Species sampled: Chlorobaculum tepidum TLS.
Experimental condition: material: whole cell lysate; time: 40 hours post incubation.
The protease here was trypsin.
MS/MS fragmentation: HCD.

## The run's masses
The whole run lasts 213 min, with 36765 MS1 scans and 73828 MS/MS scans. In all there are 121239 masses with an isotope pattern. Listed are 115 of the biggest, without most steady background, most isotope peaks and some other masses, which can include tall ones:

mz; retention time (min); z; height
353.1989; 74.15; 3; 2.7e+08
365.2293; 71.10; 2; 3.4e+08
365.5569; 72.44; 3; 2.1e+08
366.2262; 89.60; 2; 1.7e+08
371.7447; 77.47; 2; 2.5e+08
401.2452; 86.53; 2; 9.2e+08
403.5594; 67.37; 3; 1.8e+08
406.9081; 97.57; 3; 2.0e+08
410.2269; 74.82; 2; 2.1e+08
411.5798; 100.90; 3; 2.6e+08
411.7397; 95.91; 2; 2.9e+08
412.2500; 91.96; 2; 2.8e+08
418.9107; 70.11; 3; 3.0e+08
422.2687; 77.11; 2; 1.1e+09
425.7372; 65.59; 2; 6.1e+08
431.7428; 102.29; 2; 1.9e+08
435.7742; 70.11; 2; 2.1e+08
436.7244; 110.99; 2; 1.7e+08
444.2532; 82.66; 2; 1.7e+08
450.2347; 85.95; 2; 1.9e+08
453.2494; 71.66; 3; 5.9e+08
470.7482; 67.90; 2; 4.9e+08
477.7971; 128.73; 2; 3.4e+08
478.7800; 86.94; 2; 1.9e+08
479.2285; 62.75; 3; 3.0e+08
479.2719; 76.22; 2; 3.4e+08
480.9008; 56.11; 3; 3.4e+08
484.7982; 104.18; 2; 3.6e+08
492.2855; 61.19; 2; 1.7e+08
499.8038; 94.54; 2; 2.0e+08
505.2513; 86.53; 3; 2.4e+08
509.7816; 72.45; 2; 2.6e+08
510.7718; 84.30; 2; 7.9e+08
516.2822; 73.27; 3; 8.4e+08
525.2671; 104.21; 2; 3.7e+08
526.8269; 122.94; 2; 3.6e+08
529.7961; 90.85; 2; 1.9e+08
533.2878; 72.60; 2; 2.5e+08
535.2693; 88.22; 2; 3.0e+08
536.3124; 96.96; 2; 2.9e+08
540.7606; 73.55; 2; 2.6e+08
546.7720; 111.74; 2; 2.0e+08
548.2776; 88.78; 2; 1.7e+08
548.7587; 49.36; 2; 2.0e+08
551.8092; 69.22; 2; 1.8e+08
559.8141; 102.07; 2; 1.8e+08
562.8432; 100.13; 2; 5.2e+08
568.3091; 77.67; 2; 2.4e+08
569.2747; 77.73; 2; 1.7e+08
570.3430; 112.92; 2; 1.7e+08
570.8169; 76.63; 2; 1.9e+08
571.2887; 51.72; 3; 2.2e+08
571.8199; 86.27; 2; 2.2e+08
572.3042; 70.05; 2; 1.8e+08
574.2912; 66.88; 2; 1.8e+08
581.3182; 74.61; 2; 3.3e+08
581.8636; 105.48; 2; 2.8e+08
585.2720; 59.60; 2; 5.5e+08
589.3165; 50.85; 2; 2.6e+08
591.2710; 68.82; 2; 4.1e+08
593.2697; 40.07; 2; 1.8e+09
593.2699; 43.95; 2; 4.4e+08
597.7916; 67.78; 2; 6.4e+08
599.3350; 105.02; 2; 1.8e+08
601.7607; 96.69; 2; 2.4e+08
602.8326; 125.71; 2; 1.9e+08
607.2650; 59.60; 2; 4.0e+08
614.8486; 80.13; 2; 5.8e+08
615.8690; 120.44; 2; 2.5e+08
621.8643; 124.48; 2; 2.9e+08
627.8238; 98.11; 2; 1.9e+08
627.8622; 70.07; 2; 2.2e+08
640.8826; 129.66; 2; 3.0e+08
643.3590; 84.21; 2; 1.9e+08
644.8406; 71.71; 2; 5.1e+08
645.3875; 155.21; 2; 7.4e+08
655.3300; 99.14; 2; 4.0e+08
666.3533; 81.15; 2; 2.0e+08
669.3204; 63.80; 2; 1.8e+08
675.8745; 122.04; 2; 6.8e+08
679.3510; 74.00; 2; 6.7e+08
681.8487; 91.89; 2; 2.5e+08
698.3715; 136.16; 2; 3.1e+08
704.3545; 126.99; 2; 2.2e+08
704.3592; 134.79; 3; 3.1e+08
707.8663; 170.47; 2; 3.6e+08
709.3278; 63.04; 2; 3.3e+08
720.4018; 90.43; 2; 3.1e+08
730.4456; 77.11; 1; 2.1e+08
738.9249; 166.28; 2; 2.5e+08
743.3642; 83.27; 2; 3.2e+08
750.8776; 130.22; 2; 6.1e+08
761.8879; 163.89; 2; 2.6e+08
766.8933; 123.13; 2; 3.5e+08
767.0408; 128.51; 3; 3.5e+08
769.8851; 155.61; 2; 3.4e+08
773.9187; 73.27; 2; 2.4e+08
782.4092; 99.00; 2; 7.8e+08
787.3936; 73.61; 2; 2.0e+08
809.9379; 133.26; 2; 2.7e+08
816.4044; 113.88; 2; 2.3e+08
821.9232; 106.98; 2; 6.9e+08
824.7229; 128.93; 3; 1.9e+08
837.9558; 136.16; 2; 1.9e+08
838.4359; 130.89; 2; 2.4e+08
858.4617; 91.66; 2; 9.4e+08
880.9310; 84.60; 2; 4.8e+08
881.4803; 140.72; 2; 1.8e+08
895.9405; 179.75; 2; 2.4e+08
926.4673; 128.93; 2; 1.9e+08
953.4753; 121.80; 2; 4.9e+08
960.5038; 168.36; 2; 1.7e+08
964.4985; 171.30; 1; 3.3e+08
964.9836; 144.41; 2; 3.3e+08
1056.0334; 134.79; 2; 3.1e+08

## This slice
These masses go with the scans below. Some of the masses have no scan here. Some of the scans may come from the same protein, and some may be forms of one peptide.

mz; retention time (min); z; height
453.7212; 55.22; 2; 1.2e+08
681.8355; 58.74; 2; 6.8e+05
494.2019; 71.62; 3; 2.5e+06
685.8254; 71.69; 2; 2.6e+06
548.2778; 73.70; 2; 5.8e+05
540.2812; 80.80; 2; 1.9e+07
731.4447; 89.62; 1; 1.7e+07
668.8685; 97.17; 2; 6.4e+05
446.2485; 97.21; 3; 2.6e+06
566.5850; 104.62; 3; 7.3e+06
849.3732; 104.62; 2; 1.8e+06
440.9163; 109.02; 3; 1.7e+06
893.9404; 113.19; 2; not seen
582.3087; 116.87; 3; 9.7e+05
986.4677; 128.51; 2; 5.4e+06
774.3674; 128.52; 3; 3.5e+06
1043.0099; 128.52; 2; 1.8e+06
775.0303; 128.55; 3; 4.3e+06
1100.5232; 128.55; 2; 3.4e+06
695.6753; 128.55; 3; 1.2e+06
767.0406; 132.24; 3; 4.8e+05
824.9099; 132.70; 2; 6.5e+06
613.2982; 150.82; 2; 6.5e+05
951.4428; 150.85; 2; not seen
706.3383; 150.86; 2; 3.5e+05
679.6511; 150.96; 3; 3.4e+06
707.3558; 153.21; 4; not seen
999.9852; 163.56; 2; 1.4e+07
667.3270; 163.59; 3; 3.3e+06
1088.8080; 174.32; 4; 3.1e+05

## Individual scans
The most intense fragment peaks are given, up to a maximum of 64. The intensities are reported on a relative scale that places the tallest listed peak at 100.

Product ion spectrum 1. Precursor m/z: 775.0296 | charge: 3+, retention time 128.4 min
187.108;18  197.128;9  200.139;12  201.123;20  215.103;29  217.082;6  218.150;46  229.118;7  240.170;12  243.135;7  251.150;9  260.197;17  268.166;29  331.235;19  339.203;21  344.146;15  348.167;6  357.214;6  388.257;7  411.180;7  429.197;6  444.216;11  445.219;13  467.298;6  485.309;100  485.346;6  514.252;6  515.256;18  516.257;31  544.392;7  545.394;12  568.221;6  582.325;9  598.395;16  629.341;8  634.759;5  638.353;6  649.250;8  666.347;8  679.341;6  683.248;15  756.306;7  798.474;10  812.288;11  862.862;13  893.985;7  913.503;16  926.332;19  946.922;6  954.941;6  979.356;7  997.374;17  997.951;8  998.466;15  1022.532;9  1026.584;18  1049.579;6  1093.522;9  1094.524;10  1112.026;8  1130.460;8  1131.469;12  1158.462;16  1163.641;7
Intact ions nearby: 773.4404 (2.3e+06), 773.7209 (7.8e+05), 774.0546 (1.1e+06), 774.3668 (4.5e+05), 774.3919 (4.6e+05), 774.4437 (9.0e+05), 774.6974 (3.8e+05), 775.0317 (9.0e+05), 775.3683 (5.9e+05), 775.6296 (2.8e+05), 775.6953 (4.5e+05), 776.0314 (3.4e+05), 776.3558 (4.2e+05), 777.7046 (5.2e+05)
Putative peptide: VDISEDENAYHLDAELPGIAK with an aluminium ion in place of three protons (+23.958 Da); the site is not settled
Confidence: good
From: Heat shock protein, HSP20 family (CT0644, Q8KEP2)
Peak identities: 187.11 (a(2)), 200.14 (y(2)-H2O), 201.12 (y(2)-NH3), 215.10 (b(2)), 218.15 (y(2)), 229.12 (internal DI), 243.14 (internal EL), 251.15 (internal HL), 268.17 (internal LPG), 331.24 (y(3)), 339.20 (internal PGIA), 388.26 (y(4)), 429.20 (internal LDAE), 485.31 (y(5)), 568.22 (b(5)), 582.33 (y(11)++), 598.40 (y(6)), 649.25 (b(11)++), 683.25 (b(6)), 798.47 (y(8)), 812.29 (b(7)), 913.50 (y(9)), 926.33 (b(8)), 954.94 (y(17)++), 979.36 (b(9)-H2O), 997.37 (b(9)), 1026.58 (y(10)), 1163.64 (y(11))

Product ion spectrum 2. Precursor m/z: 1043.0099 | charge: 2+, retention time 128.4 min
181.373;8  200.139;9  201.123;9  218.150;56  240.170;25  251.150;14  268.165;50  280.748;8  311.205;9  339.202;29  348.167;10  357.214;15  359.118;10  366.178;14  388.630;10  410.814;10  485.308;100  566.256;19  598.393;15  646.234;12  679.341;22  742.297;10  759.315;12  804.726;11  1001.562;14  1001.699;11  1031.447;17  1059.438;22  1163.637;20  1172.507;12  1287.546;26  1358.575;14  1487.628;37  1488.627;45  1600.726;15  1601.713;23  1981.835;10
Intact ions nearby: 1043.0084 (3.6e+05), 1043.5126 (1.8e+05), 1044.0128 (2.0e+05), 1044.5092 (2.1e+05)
Against scan 1, this peptide measures about 238.06 Da lighter. The peaks in common include scan 1's y(2), y(5), y(6) and y(11). Moved by the same mass: scan 1's b(9) to 759.32 (b(7) here).
Putative peptide: ISEDENAYHLDAELPGIAK
Confidence: firm
From: Heat shock protein, HSP20 family (CT0644, Q8KEP2)
Peak identities: 200.14 (y(2)-H2O), 201.12 (b(2)), 218.15 (y(2)), 251.15 (internal HL), 268.17 (internal LPG), 339.20 (internal PGIA), 359.12 (internal DEN), 366.18 (internal HLD), 485.31 (y(5)), 598.39 (y(6)), 759.32 (b(7)), 1031.45 (a(9)), 1059.44 (b(9)), 1163.64 (y(11)), 1287.55 (b(11)), 1358.58 (b(12)), 1487.63 (b(13)), 1488.63 (b(13) isotope)

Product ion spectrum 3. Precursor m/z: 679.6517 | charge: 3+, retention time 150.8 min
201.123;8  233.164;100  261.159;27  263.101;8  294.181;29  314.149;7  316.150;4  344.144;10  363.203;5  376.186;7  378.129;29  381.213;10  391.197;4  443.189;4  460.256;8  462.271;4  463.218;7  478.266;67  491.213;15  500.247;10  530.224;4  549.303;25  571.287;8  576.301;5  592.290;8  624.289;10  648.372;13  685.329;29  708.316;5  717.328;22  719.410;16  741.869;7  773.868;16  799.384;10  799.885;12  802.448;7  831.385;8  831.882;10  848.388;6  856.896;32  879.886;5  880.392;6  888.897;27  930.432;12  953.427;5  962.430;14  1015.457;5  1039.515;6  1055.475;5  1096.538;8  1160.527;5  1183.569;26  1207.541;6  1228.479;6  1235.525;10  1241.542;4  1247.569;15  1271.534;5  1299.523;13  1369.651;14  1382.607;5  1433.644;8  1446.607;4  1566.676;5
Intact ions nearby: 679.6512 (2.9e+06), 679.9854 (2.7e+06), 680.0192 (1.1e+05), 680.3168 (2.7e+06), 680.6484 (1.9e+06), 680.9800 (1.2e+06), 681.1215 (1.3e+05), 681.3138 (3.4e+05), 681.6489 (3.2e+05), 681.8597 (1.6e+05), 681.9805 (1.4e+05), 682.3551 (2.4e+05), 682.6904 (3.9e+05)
Putative peptide: unknown

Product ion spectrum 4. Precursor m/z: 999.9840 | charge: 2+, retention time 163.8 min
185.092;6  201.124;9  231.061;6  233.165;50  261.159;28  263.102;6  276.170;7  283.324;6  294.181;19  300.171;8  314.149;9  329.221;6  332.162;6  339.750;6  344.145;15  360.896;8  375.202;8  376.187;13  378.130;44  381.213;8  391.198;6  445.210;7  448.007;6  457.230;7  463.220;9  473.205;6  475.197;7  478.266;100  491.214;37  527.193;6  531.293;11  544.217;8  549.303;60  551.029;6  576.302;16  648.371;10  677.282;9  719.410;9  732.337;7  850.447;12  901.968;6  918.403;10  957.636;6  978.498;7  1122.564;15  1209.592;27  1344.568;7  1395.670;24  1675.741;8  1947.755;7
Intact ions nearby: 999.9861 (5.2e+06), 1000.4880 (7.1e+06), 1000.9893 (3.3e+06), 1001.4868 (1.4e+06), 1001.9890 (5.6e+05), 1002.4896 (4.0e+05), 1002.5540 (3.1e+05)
Putative peptide: LFDDIWSGSQMAVAPSFK
Confidence: firm
From: Heat shock protein, HSP20 family (CT0644, Q8KEP2)
Peak identities: 185.09 (internal PS), 231.06 (internal DD), 233.17 (a(2)), 261.16 (b(2)), 263.10 (internal FD), 276.17 (y(2)-H2O), 294.18 (y(2)), 300.17 (internal IW), 314.15 (internal PSF-H2O), 332.16 (internal PSF), 344.15 (internal DDI), 376.19 (b(3)), 378.13 (internal FDD), 381.21 (y(3)), 463.22 (a(4)), 473.21 (b(4)-H2O), 478.27 (y(4)), 491.21 (b(4)), 531.29 (y(5)-H2O), 549.30 (y(5)), 648.37 (y(6)), 719.41 (y(7)), 850.45 (y(8)), 1122.56 (y(11)), 1209.59 (y(12)), 1395.67 (y(13))

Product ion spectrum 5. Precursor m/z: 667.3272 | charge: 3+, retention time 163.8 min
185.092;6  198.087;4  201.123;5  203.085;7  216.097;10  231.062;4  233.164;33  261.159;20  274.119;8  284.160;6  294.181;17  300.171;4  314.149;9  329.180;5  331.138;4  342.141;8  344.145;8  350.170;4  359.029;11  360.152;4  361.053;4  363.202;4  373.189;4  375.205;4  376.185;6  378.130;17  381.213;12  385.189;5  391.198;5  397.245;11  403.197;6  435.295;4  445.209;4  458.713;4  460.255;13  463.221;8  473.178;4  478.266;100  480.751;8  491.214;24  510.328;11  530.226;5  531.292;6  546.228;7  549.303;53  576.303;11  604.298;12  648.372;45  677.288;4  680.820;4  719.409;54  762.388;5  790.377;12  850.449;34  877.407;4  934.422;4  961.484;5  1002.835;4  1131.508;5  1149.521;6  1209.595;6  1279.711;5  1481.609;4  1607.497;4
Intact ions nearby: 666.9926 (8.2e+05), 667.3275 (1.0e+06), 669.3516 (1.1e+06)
Putative peptide: LFDDIWSGSQMAVAPSFK as its M+1 isotope
Confidence: firm
From: Heat shock protein, HSP20 family (CT0644, Q8KEP2)
Peak identities: 185.09 (internal PS), 198.09 (internal SQ-H2O), 203.09 (internal MA), 216.10 (internal SQ), 231.06 (internal DD), 233.16 (a(2)), 261.16 (b(2)), 274.12 (internal WS), 294.18 (y(2)), 300.17 (internal IW), 331.14 (internal WSG), 344.15 (internal DDI), 360.15 (internal SGSQ), 363.20 (y(3)-H2O), 373.19 (internal MAVA), 376.19 (b(3)), 378.13 (internal FDD), 381.21 (y(3)), 403.20 (internal APSF), 460.26 (y(4)-H2O), 463.22 (a(4)), 478.27 (y(4)), 480.75 (y(9)-H2O++), 491.21 (b(4)), 530.23 (internal DDIW), 531.29 (y(5)-H2O), 549.30 (y(5)), 576.30 (a(5)), 604.30 (b(5)), 648.37 (y(6)), 719.41 (y(7)), 762.39 (a(6)), 790.38 (b(6)), 850.45 (y(8)), 877.41 (b(7)), 961.48 (y(9)-NH3), 1131.51 (b(10)-H2O), 1149.52 (b(10)), 1209.60 (y(12))

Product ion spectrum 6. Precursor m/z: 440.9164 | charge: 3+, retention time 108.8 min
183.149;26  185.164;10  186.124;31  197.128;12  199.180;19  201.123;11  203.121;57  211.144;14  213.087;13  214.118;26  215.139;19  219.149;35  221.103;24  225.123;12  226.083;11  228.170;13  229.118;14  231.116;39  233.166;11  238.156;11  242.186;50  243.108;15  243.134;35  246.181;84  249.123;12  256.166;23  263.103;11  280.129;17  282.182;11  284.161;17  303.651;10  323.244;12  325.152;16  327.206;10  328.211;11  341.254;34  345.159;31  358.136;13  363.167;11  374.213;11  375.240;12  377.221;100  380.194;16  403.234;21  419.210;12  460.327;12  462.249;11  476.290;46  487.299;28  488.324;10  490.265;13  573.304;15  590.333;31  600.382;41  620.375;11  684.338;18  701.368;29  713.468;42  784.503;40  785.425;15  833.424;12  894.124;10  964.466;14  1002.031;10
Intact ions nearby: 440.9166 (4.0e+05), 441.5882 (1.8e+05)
Putative peptide: LKVFDQNVMVK
Confidence: firm
From: Rubredoxin:oxygen oxidoreductase, putative (CT2285, Q8KA83)
Peak identities: 228.17 (y(2)-H2O), 242.19 (b(2)), 246.18 (y(2)), 323.24 (b(3)-H2O), 341.25 (b(3)), 345.16 (internal NVM), 358.14 (internal DQN), 375.24 (internal KVF), 377.22 (y(3)), 460.33 (a(4)), 476.29 (y(4)), 488.32 (b(4)), 490.27 (internal KVFD), 573.30 (y(5)-NH3), 590.33 (y(5)), 701.37 (y(6)-NH3), 833.42 (y(7))

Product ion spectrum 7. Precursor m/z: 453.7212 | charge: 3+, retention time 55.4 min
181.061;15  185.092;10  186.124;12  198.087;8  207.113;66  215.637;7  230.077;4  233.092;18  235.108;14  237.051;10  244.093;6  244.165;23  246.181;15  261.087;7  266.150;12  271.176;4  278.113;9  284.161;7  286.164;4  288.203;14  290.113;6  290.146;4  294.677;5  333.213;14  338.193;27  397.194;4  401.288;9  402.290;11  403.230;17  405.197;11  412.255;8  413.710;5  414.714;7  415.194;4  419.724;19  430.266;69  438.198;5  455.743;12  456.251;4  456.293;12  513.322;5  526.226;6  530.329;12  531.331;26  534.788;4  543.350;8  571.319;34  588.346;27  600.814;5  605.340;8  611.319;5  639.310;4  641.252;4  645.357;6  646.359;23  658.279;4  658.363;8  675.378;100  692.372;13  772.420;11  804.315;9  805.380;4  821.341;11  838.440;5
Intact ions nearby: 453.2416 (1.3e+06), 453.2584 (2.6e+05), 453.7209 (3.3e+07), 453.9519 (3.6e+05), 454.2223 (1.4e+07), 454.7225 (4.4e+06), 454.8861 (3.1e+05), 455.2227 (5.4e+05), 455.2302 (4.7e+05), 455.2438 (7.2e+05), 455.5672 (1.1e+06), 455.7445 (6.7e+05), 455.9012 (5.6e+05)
Putative peptide: unassigned

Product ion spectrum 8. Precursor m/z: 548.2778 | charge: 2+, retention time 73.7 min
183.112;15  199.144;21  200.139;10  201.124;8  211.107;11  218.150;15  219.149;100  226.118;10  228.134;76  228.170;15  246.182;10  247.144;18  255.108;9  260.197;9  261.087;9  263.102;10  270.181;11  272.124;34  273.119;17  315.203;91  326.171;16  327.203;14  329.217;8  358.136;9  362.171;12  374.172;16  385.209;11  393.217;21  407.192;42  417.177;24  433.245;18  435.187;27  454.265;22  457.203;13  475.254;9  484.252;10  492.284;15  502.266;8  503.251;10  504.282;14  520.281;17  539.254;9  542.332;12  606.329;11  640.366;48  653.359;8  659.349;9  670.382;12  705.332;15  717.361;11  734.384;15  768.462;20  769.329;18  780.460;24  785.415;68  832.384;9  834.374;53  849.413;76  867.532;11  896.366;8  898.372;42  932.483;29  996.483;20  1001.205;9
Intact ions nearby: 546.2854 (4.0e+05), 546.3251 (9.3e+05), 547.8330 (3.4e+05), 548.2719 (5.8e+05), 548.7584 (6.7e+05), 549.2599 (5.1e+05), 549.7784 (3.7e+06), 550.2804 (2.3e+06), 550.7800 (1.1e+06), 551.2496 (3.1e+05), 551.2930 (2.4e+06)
Putative peptide: VFDQNVM(ox)VK
Confidence: firm
From: Rubredoxin:oxygen oxidoreductase, putative (CT2285, Q8KA83)
Peak identities: 219.15 (a(2)), 228.17 (y(2)-H2O), 246.18 (y(2)), 247.14 (b(2)), 329.22 (y(3)-CH4SO), 358.14 (internal DQN), 362.17 (b(3)), 393.22 (y(3)), 457.20 (internal DQNV), 475.25 (y(4)-NH3), 492.28 (y(4)), 542.33 (y(5)-CH4SO), 606.33 (y(5)), 717.36 (y(6)-NH3), 734.38 (y(6)), 785.42 (y(7)-CH4SO), 832.38 (y(7)-NH3), 849.41 (y(7)), 932.48 (y(8)-CH4SO), 996.48 (y(8))

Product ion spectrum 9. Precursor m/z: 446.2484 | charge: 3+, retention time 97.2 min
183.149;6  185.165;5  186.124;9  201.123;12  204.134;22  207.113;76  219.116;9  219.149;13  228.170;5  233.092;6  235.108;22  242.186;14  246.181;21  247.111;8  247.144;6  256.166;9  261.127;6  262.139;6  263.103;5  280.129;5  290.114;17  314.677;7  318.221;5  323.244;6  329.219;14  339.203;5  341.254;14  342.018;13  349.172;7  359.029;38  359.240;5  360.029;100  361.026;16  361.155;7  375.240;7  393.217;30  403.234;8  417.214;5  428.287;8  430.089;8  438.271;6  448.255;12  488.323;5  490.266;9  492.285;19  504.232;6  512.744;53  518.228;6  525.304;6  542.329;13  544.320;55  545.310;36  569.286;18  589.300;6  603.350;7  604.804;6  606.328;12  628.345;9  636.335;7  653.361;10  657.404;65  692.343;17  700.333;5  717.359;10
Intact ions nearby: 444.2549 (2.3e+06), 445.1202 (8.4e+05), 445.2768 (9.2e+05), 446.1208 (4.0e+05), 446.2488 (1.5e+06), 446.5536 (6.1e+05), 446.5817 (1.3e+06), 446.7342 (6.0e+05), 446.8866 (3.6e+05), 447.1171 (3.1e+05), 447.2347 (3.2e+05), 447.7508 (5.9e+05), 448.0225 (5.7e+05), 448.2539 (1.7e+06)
Compared with scan 6, this peptide measures about 16.00 Da heavier. The peaks in common include that scan's b(2), b(3), b(4) and y(2). Shifted by that mass: that scan's y(3) to 393.22, y(4) to 492.29, y(5) to 606.33.
Putative peptide: LKVFDQNVM(ox)VK
Confidence: good
From: Rubredoxin:oxygen oxidoreductase, putative (CT2285, Q8KA83)
Peak identities: 228.17 (y(2)-H2O), 242.19 (b(2)), 246.18 (y(2)), 323.24 (b(3)-H2O), 329.22 (y(3)-CH4SO), 341.25 (b(3)), 393.22 (y(3)), 428.29 (y(4)-CH4SO), 488.32 (b(4)), 492.29 (y(4)), 542.33 (y(5)-CH4SO), 589.30 (y(5)-NH3), 603.35 (b(5)), 606.33 (y(5)), 717.36 (y(6)-NH3)

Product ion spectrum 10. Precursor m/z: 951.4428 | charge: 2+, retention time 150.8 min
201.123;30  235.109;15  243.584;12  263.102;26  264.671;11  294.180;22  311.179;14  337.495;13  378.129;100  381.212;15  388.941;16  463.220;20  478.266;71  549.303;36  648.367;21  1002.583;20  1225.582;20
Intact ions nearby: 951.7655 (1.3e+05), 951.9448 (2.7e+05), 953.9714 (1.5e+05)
Relative to scan 4, this peptide measures about 97.08 Da lighter. Recurring here: that scan's y(2), y(3), y(4), y(5) and y(6).
Putative peptide: FDDIWSGSQM(ox)AVAPSFK
Confidence: firm
From: Heat shock protein, HSP20 family (CT0644, Q8KEP2)
Peak identities: 235.11 (a(2)), 263.10 (b(2)), 294.18 (y(2)), 378.13 (b(3)), 381.21 (y(3)), 478.27 (y(4)), 549.30 (y(5)), 648.37 (y(6)), 1225.58 (y(12))

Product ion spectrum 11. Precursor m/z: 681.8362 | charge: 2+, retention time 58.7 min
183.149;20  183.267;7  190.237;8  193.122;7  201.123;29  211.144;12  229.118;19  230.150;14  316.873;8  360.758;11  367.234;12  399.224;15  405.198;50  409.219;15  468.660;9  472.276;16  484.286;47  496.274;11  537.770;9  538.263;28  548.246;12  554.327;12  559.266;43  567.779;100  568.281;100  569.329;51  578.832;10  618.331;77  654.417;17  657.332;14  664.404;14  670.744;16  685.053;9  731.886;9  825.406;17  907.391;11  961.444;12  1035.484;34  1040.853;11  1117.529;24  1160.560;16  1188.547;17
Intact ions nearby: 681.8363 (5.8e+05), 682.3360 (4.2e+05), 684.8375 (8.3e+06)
Putative peptide: VEPLDRDEAYR
Confidence: firm
From: DUF1997 domain-containing protein (CT0122, Q8KG46)
Peak identities: 201.12 (a(2)), 229.12 (b(2)), 405.20 (y(6)++), 409.22 (y(3)), 538.26 (y(4)), 559.27 (y(9)-NH3++), 567.78 (y(9)++), 568.28 (y(9)++ isotope), 825.41 (b(7)), 907.39 (y(7)-NH3), 1117.53 (y(9)-NH3), 1160.56 (a(10)), 1188.55 (b(10))

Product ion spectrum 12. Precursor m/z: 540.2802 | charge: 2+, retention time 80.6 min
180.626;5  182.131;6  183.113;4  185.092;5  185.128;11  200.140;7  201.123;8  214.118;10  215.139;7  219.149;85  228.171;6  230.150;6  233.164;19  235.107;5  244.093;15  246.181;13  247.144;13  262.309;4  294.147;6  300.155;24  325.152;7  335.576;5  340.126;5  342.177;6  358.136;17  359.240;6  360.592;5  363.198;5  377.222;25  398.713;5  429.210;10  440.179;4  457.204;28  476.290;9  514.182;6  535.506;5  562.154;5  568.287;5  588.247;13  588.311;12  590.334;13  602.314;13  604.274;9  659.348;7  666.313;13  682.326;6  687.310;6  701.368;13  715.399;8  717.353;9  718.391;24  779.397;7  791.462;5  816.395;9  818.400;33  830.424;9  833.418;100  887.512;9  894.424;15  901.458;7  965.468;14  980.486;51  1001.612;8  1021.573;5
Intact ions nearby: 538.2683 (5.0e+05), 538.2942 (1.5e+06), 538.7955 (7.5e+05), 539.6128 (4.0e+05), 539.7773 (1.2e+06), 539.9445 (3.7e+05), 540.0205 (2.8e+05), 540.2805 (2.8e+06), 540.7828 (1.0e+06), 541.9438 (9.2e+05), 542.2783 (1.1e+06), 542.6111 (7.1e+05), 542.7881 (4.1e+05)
Relative to scan 8, the neutral mass is about 16.00 Da lighter. The peaks in common include that scan's b(2) and y(2). Shifted by that mass: that scan's y(3) to 377.22, y(4) to 476.29, y(5) to 590.33, y(6) to 718.39, y(7) to 833.42.
Putative peptide: VFDQNVMVK
Confidence: firm
From: Rubredoxin:oxygen oxidoreductase, putative (CT2285, Q8KA83)
Peak identities: 214.12 (internal NV), 219.15 (a(2)), 228.17 (y(2)-H2O), 244.09 (internal DQ), 246.18 (y(2)), 247.14 (b(2)), 342.18 (internal QNV), 358.14 (internal DQN), 377.22 (y(3)), 457.20 (internal DQNV), 476.29 (y(4)), 590.33 (y(5)), 604.27 (b(5)), 701.37 (y(6)-NH3), 718.39 (y(6)), 816.40 (y(7)-NH3), 833.42 (y(7)), 980.49 (y(8))
Probably co-isolated: IADIGSDLM(ox)K (2+, m/z 539.78): 185.13 (b(2)), 294.15 (y(2)), 300.16 (b(3)), 666.31 (y(6)), 779.40 (y(7)), 894.42 (y(8))

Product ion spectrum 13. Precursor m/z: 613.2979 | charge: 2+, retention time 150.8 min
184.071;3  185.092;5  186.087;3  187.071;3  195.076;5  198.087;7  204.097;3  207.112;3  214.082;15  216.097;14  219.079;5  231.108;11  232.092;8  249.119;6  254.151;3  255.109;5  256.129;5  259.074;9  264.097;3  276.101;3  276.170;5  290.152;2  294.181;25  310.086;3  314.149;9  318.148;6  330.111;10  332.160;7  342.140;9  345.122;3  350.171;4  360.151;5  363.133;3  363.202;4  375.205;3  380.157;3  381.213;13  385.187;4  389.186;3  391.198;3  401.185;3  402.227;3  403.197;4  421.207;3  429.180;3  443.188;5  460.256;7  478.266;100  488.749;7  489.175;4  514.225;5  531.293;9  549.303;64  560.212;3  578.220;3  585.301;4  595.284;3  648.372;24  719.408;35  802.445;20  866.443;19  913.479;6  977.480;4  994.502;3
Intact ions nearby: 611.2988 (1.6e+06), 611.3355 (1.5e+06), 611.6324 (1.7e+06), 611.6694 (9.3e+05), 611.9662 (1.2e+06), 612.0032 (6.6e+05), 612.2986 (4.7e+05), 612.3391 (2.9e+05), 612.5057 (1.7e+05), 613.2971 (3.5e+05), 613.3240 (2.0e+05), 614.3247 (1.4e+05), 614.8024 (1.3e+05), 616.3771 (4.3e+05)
Relative to scan 10, the neutral mass is about 676.29 Da lighter. The peaks in common include that scan's y(2), y(3), y(4), y(5) and y(6).
Putative peptide: SGSQM(ox)AVAPSFK
Confidence: firm
From: Heat shock protein, HSP20 family (CT0644, Q8KEP2)
Peak identities: 185.09 (internal PS), 198.09 (internal SQ-H2O), 204.10 (a(3)), 214.08 (b(3)-H2O), 216.10 (internal SQ), 219.08 (internal M(ox)A), 232.09 (b(3)), 256.13 (internal APS), 276.10 (internal QM(ox)), 276.17 (y(2)-H2O), 294.18 (y(2)), 314.15 (internal PSF-H2O), 318.15 (internal M(ox)AV), 332.16 (internal PSF), 342.14 (b(4)-H2O), 345.12 (internal SQM(ox)-H2O), 360.15 (b(4)), 363.13 (internal SQM(ox)), 363.20 (y(3)-H2O), 381.21 (y(3)), 389.19 (internal M(ox)AVA), 403.20 (internal APSF), 443.19 (b(5)-CH4SO), 460.26 (y(4)-H2O), 478.27 (y(4)), 488.75 (y(9)-H2O++), 489.18 (b(5)-H2O), 514.23 (b(6)-CH4SO), 531.29 (y(5)-H2O), 549.30 (y(5)), 560.21 (b(6)-H2O), 578.22 (b(6)), 648.37 (y(6)), 719.41 (y(7)), 802.45 (y(8)-CH4SO), 866.44 (y(8)), 977.48 (y(9)-NH3), 994.50 (y(9))

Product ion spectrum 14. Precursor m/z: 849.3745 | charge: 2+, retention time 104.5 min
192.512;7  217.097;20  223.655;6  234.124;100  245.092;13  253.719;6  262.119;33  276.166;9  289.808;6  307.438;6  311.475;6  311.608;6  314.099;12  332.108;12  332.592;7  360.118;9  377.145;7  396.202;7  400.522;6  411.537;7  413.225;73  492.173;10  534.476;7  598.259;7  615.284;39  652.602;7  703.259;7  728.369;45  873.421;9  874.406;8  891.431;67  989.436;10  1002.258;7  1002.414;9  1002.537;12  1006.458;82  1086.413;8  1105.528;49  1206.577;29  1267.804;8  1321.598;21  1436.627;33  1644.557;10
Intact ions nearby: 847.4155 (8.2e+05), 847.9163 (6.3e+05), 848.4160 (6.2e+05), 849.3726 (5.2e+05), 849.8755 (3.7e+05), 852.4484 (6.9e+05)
Putative peptide: NFDDTVDYLSDHTR
Confidence: firm
From: DUF1997 domain-containing protein (CT0122, Q8KG46)
Peak identities: 234.12 (a(2)), 245.09 (b(2)-NH3), 262.12 (b(2)), 276.17 (y(2)), 314.10 (internal DDT-H2O), 332.11 (internal DDT), 360.12 (b(3)-NH3), 377.15 (b(3)), 396.20 (y(3)-NH3), 413.23 (y(3)), 492.17 (b(4)), 598.26 (y(5)-NH3), 615.28 (y(5)), 728.37 (y(6)), 873.42 (y(7)-H2O), 874.41 (y(7)-NH3), 891.43 (y(7)), 989.44 (y(8)-NH3), 1006.46 (y(8)), 1105.53 (y(9)), 1206.58 (y(10)), 1321.60 (y(11)), 1436.63 (y(12))

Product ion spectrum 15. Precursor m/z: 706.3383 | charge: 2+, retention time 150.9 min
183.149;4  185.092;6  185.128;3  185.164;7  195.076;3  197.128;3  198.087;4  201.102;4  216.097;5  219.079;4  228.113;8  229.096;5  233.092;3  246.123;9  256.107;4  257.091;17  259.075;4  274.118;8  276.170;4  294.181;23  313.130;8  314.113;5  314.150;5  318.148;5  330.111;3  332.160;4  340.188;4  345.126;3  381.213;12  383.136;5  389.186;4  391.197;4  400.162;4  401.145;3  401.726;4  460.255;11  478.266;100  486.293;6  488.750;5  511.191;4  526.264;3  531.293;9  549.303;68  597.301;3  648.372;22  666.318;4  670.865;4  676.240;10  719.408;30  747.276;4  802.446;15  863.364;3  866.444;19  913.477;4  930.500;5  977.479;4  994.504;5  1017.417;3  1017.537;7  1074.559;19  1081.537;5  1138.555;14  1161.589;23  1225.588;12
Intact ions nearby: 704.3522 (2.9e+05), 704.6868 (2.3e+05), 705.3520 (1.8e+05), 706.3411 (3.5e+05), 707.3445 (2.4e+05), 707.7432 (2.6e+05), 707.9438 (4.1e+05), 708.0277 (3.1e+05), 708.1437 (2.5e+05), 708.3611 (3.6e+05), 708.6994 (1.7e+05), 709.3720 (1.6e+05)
Relative to scan 13, this peptide measures about 186.08 Da heavier. Recurring here: that scan's y(2), y(3), y(4), y(5), y(6), y(7), y(8) and y(9).
Putative peptide: WSGSQM(ox)AVAPSFK
Confidence: firm
From: Heat shock protein, HSP20 family (CT0644, Q8KEP2)
Peak identities: 185.09 (internal PS), 198.09 (internal SQ-H2O), 216.10 (internal SQ), 219.08 (internal M(ox)A), 246.12 (a(2)), 256.11 (b(2)-H2O), 274.12 (b(2)), 276.17 (y(2)-H2O), 294.18 (y(2)), 313.13 (b(3)-H2O), 314.15 (internal PSF-H2O), 318.15 (internal M(ox)AV), 332.16 (internal PSF), 381.21 (y(3)), 389.19 (internal M(ox)AVA), 400.16 (b(4)-H2O), 460.26 (y(4)-H2O), 478.27 (y(4)), 488.75 (y(9)-H2O++), 531.29 (y(5)-H2O), 549.30 (y(5)), 648.37 (y(6)), 676.24 (b(6)-NH3), 719.41 (y(7)), 747.28 (b(7)-NH3), 802.45 (y(8)-CH4SO), 863.36 (b(8)), 866.44 (y(8)), 930.50 (y(9)-CH4SO), 977.48 (y(9)-NH3), 994.50 (y(9)), 1017.54 (y(10)-CH4SO), 1074.56 (y(11)-CH4SO), 1081.54 (y(10)), 1138.56 (y(11)), 1161.59 (y(12)-CH4SO), 1225.59 (y(12))

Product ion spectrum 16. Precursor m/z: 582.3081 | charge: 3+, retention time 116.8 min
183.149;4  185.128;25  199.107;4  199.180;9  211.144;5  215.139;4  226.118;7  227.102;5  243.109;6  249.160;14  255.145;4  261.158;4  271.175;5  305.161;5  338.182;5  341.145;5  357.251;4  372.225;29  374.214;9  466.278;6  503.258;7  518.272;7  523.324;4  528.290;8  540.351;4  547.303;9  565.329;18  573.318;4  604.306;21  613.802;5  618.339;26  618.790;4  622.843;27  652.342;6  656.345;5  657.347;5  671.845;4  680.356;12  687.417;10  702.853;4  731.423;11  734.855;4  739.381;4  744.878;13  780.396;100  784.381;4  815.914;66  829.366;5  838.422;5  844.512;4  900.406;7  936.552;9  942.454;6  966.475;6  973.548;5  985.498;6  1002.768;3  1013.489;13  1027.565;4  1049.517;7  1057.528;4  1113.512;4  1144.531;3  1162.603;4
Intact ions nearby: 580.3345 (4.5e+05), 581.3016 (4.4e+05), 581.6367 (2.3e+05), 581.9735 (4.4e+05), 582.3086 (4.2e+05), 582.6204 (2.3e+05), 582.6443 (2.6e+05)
Putative peptide: not identified
Seems to contain ions of: LAAEDDRELIAMQLR (3+, m/z 581.97): 185.13 (b(2)), 547.30 (y(4)), 618.34 (y(5)), 731.42 (y(6)), 844.51 (y(7)), 900.41 (b(8)), 973.55 (y(8)), 1013.49 (b(9))

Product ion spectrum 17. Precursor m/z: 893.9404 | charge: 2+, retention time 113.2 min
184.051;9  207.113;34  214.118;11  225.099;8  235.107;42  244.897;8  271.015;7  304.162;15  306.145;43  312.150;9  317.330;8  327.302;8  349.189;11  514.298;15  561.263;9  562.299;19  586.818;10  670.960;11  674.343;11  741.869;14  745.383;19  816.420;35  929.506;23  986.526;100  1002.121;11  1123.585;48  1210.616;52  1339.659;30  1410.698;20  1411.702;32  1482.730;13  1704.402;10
Putative peptide: no reliable match

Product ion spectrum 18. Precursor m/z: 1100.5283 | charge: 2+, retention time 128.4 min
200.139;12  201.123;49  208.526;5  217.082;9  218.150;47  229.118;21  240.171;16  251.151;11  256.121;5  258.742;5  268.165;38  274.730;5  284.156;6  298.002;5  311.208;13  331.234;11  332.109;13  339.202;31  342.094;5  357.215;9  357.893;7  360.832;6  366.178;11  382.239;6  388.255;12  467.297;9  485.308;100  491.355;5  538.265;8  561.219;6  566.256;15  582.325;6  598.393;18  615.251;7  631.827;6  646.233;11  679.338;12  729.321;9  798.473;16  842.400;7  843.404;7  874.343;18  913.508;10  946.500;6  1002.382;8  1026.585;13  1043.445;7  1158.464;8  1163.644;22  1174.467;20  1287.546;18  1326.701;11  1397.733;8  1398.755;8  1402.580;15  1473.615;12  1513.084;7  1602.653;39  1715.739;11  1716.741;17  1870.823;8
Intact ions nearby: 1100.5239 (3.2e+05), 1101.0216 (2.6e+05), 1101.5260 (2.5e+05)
Against scan 2, the neutral mass is about 115.04 Da heavier. The two peak together, so the shorter may have broken off the longer in the ion source. Shared peaks include scan 2's y(2), y(5), y(6) and y(11). Shifted by that mass: that scan's b(7) to 874.34 (b(8) here), b(9) to 1174.47 (b(10) here), b(11) to 1402.58 (b(12) here), b(12) to 1473.62 (b(13) here), b(13) to 1602.65 (b(14) here).
Putative peptide: DISEDENAYHLDAELPGIAK
Confidence: firm
From: Heat shock protein, HSP20 family (CT0644, Q8KEP2)
Peak identities: 200.14 (y(2)-H2O), 201.12 (a(2)), 217.08 (internal SE), 218.15 (y(2)), 229.12 (b(2)), 251.15 (internal HL), 268.17 (internal LPG), 331.23 (y(3)), 332.11 (internal SED), 339.20 (internal PGIA), 366.18 (internal HLD), 388.26 (y(4)), 485.31 (y(5)), 582.33 (y(11)++), 598.39 (y(6)), 798.47 (y(8)), 874.34 (b(8)), 913.51 (y(9)), 1026.59 (y(10)), 1163.64 (y(11)), 1174.47 (b(10)), 1287.55 (b(11)), 1326.70 (y(12)), 1397.73 (y(13)), 1402.58 (b(12)), 1473.62 (b(13)), 1602.65 (b(14)), 1715.74 (b(15)), 1716.74 (b(15) isotope)

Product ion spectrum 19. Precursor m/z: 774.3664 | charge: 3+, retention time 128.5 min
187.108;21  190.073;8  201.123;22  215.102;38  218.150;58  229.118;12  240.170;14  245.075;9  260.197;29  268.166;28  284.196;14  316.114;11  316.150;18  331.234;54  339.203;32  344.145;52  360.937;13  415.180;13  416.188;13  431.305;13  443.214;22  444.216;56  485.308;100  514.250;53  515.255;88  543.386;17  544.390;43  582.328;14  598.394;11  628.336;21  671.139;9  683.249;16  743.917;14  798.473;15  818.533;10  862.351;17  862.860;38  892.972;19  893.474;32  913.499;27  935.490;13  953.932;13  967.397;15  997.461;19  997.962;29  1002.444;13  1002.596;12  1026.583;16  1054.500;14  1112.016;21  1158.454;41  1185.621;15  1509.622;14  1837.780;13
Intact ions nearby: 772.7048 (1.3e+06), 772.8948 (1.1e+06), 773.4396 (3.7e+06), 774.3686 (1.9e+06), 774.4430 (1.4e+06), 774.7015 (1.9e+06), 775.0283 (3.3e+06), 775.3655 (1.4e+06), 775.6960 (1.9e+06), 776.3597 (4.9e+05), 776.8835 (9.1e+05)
Compared with scan 1, the neutral mass is about 1.99 Da lighter. The peaks in common include scan 1's y(2), y(3), y(5), y(6), y(8), y(9), y(10) and y(11)++. Shifted by that mass, divided by the ion's charge: that scan's y(17)++ to 953.93.
Putative peptide: VDISEDENAYHLDAELPGIAK + a sodium ion in place of a proton (+21.982 Da) (site open)
Confidence: good
From: Heat shock protein, HSP20 family (CT0644, Q8KEP2)
Peak identities: 187.11 (a(2)), 201.12 (y(2)-NH3), 215.10 (b(2)), 218.15 (y(2)), 268.17 (internal LPG), 316.11 (internal DAE), 316.15 (internal DIS), 331.23 (y(3)), 339.20 (internal PGIA), 485.31 (y(5)), 582.33 (y(11)++), 598.39 (y(6)), 798.47 (y(8)), 862.35 (b(15)++), 913.50 (y(9)), 953.93 (y(17)++), 997.46 (y(18)++), 997.96 (y(18)++ isotope), 1026.58 (y(10)), 1158.45 (b(10))

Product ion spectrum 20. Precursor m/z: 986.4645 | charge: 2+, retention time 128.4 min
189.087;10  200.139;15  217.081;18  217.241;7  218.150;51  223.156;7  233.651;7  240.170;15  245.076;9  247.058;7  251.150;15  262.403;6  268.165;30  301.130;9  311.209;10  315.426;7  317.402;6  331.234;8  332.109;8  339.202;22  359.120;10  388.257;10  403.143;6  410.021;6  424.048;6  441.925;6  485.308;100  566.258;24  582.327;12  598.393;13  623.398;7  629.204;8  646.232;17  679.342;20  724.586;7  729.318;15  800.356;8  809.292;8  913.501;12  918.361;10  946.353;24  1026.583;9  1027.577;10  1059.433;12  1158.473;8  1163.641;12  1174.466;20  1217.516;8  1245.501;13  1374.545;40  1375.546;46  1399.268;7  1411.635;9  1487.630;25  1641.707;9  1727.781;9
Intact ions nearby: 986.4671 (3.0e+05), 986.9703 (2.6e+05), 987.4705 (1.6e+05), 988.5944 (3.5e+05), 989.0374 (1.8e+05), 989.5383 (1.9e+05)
Compared with scan 2, this peptide measures about 113.09 Da lighter. The two peak together, so the shorter may have broken off the longer in the ion source. Shared peaks include that scan's y(2), y(5), y(6) and y(11). Shifted by that mass: scan 2's b(7) to 646.23 (b(6) here), b(9) to 946.35 (b(8) here), b(11) to 1174.47 (b(10) here), b(12) to 1245.50 (b(11) here), b(13) to 1374.55 (b(12) here).
Putative peptide: SEDENAYHLDAELPGIAK
Confidence: firm
From: Heat shock protein, HSP20 family (CT0644, Q8KEP2)
Peak identities: 189.09 (a(2)), 200.14 (y(2)-H2O), 217.08 (b(2)), 218.15 (y(2)), 223.16 (internal HL-CO), 245.08 (internal ED), 251.15 (internal HL), 268.17 (internal LPG), 301.13 (internal YH), 331.23 (y(3)), 332.11 (b(3)), 339.20 (internal PGIA), 359.12 (internal DEN), 388.26 (y(4)), 485.31 (y(5)), 582.33 (y(11)++), 598.39 (y(6)), 629.20 (b(6)-NH3), 646.23 (b(6)), 809.29 (b(7)), 913.50 (y(9)), 918.36 (a(8)), 946.35 (b(8)), 1026.58 (y(10)), 1059.43 (b(9)), 1163.64 (y(11)), 1174.47 (b(10)), 1245.50 (b(11)), 1374.55 (b(12)), 1375.55 (b(12) isotope), 1487.63 (b(13)), 1641.71 (b(15))

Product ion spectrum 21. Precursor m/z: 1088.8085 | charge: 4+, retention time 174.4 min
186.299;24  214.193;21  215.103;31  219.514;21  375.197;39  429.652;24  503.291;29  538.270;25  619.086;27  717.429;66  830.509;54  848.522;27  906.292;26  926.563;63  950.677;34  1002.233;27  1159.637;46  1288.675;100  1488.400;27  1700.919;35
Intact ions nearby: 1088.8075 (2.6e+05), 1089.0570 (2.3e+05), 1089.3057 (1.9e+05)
Putative peptide: VDISEDENAYHLDAELPGIAKEQIALNIEDDVLTIKAER as its M+2 isotope
Confidence: tentative
From: Heat shock protein, HSP20 family (CT0644, Q8KEP2), if the peptide is right
Peak identities: 215.10 (b(2)), 375.20 (y(3)), 503.29 (y(4)), 717.43 (y(6)), 830.51 (y(7)), 1159.64 (y(10)), 1288.68 (y(11))

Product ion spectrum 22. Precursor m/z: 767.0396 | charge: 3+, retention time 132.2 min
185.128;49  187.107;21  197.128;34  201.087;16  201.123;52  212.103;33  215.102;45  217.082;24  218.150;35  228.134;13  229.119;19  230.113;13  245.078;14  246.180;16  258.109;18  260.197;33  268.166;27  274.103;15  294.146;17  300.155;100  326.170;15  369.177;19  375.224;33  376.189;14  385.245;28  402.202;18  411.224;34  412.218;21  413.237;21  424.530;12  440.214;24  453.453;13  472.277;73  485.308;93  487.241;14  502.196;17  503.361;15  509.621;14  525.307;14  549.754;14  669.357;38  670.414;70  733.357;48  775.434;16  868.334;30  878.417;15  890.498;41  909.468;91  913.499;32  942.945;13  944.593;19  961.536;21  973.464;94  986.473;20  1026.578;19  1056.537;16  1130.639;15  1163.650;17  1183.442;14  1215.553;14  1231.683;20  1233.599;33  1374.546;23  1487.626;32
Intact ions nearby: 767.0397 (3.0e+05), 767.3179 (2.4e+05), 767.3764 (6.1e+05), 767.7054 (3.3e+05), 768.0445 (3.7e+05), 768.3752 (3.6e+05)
Relative to scan 19, this peptide measures about 21.98 Da lighter. The peaks in common include that scan's b(2), y(2), y(5), y(9) and y(10). Moved by the same mass, divided by the ion's charge: that scan's y(17)++ to 942.95, y(18)++ to 986.47.
Putative peptide: VDISEDENAYHLDAELPGIAK
Confidence: good
From: Heat shock protein, HSP20 family (CT0644, Q8KEP2)
Peak identities: 187.11 (a(2)), 201.12 (y(2)-NH3), 215.10 (b(2)), 218.15 (y(2)), 485.31 (y(5)), 878.42 (y(16)++), 913.50 (y(9)), 942.95 (y(17)++), 986.47 (y(18)++), 1026.58 (y(10)), 1163.65 (y(11))
Probably co-isolated: ALDLFPAM(ox)GEPEVK (2+, m/z 766.89): 185.13 (b(2)), 246.18 (y(2)), 300.16 (b(3)), 375.22 (y(3)), 413.24 (b(4)), 472.28 (y(4)), 973.46 (y(9))

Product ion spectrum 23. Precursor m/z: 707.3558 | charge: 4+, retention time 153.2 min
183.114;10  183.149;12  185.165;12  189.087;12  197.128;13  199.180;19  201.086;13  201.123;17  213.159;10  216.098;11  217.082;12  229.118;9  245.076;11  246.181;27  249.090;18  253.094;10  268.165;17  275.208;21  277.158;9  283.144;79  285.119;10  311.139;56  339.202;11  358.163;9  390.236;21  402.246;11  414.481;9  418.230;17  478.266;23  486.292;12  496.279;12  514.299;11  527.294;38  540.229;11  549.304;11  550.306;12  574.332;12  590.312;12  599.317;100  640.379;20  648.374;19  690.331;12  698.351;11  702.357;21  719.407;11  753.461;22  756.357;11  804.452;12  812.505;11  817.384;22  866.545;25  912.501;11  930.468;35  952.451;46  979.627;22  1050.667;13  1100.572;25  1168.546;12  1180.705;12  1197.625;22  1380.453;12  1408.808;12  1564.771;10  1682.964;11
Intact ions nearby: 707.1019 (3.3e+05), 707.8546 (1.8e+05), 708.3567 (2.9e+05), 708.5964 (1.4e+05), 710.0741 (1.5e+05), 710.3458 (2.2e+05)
Putative peptide: IAKDPMRLFDDIWSGSQM(ox)AVAPSFK
Confidence: speculative
Alternative assignments: IAKDPM(ox)RLFDDIWSGSQMAVAPSFK (speculative)
Localization is not certain.
From: Heat shock protein, HSP20 family (CT0644, Q8KEP2), if the peptide is right
Peak identities, taking the likeliest candidate: 277.16 (y(2)-NH3), 478.27 (y(4)), 549.30 (y(5)), 648.37 (y(6)), 719.41 (y(7))

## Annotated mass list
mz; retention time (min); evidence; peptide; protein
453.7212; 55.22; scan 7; unlabelled; -
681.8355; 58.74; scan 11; VEPLDRDEAYR; DUF1997 domain-containing protein (Q8KG46)
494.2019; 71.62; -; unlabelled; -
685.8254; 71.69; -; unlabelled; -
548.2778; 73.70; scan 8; VFDQNVM(ox)VK; Rubredoxin:oxygen oxidoreductase, putative (Q8KA83)
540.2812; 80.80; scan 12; VFDQNVMVK; Rubredoxin:oxygen oxidoreductase, putative (Q8KA83)
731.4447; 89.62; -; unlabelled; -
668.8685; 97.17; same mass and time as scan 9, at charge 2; LKVFDQNVM(ox)VK; Rubredoxin:oxygen oxidoreductase, putative (Q8KA83)
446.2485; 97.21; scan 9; LKVFDQNVM(ox)VK; Rubredoxin:oxygen oxidoreductase, putative (Q8KA83)
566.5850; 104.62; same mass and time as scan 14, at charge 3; NFDDTVDYLSDHTR; DUF1997 domain-containing protein (Q8KG46)
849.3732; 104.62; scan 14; NFDDTVDYLSDHTR; DUF1997 domain-containing protein (Q8KG46)
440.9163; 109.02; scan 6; LKVFDQNVMVK; Rubredoxin:oxygen oxidoreductase, putative (Q8KA83)
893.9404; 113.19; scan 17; unlabelled; -
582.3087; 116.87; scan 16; unlabelled; -
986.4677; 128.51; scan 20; SEDENAYHLDAELPGIAK; Heat shock protein, HSP20 family (Q8KEP2)
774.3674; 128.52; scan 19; VDISEDENAYHLDAELPGIAK and a sodium ion in place of a proton (+21.982 Da), position not fixed by the fragments; Heat shock protein, HSP20 family (Q8KEP2)
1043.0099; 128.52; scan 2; ISEDENAYHLDAELPGIAK; Heat shock protein, HSP20 family (Q8KEP2)
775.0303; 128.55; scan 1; VDISEDENAYHLDAELPGIAK, carrying an aluminium ion in place of three protons (+23.958 Da) at an undetermined site; Heat shock protein, HSP20 family (Q8KEP2)
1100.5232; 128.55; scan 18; DISEDENAYHLDAELPGIAK; Heat shock protein, HSP20 family (Q8KEP2)
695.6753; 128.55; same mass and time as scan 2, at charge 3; ISEDENAYHLDAELPGIAK; Heat shock protein, HSP20 family (Q8KEP2)
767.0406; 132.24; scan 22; VDISEDENAYHLDAELPGIAK; Heat shock protein, HSP20 family (Q8KEP2)
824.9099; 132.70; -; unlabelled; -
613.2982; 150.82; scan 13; SGSQM(ox)AVAPSFK; Heat shock protein, HSP20 family (Q8KEP2)
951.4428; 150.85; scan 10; FDDIWSGSQM(ox)AVAPSFK; Heat shock protein, HSP20 family (Q8KEP2)
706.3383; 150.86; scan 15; WSGSQM(ox)AVAPSFK; Heat shock protein, HSP20 family (Q8KEP2)
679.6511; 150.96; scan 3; unlabelled; -
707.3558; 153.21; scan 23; IAKDPMRLFDDIWSGSQM(ox)AVAPSFK (only a guess); Heat shock protein, HSP20 family (Q8KEP2), if the peptide is right
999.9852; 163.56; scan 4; LFDDIWSGSQMAVAPSFK; Heat shock protein, HSP20 family (Q8KEP2)
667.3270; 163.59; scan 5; LFDDIWSGSQMAVAPSFK as its M+1 isotope; Heat shock protein, HSP20 family (Q8KEP2)
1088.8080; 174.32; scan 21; VDISEDENAYHLDAELPGIAKEQIALNIEDDVLTIKAER as its M+2 isotope (uncertain); Heat shock protein, HSP20 family (Q8KEP2), if the peptide is right

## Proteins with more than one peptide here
- Scans 1, 2, 4, 5, 10, 13, 15, 18, 19, 20 and 22: 8 peptides of Heat shock protein, HSP20 family (CT0644, Q8KEP2). These scans cover residues 12-50 of its 132 residues. Scans 21 and 23 may belong here too.
- Scans 6, 8, 9 and 12: 2 peptides of Rubredoxin:oxygen oxidoreductase, putative (CT2285, Q8KA83). These scans cover residues 365-375 of its 408 residues.
- Scans 11 and 14: 2 peptides of DUF1997 domain-containing protein (CT0122, Q8KG46). These scans cover residues 19-32 and 43-53 of its 204 residues.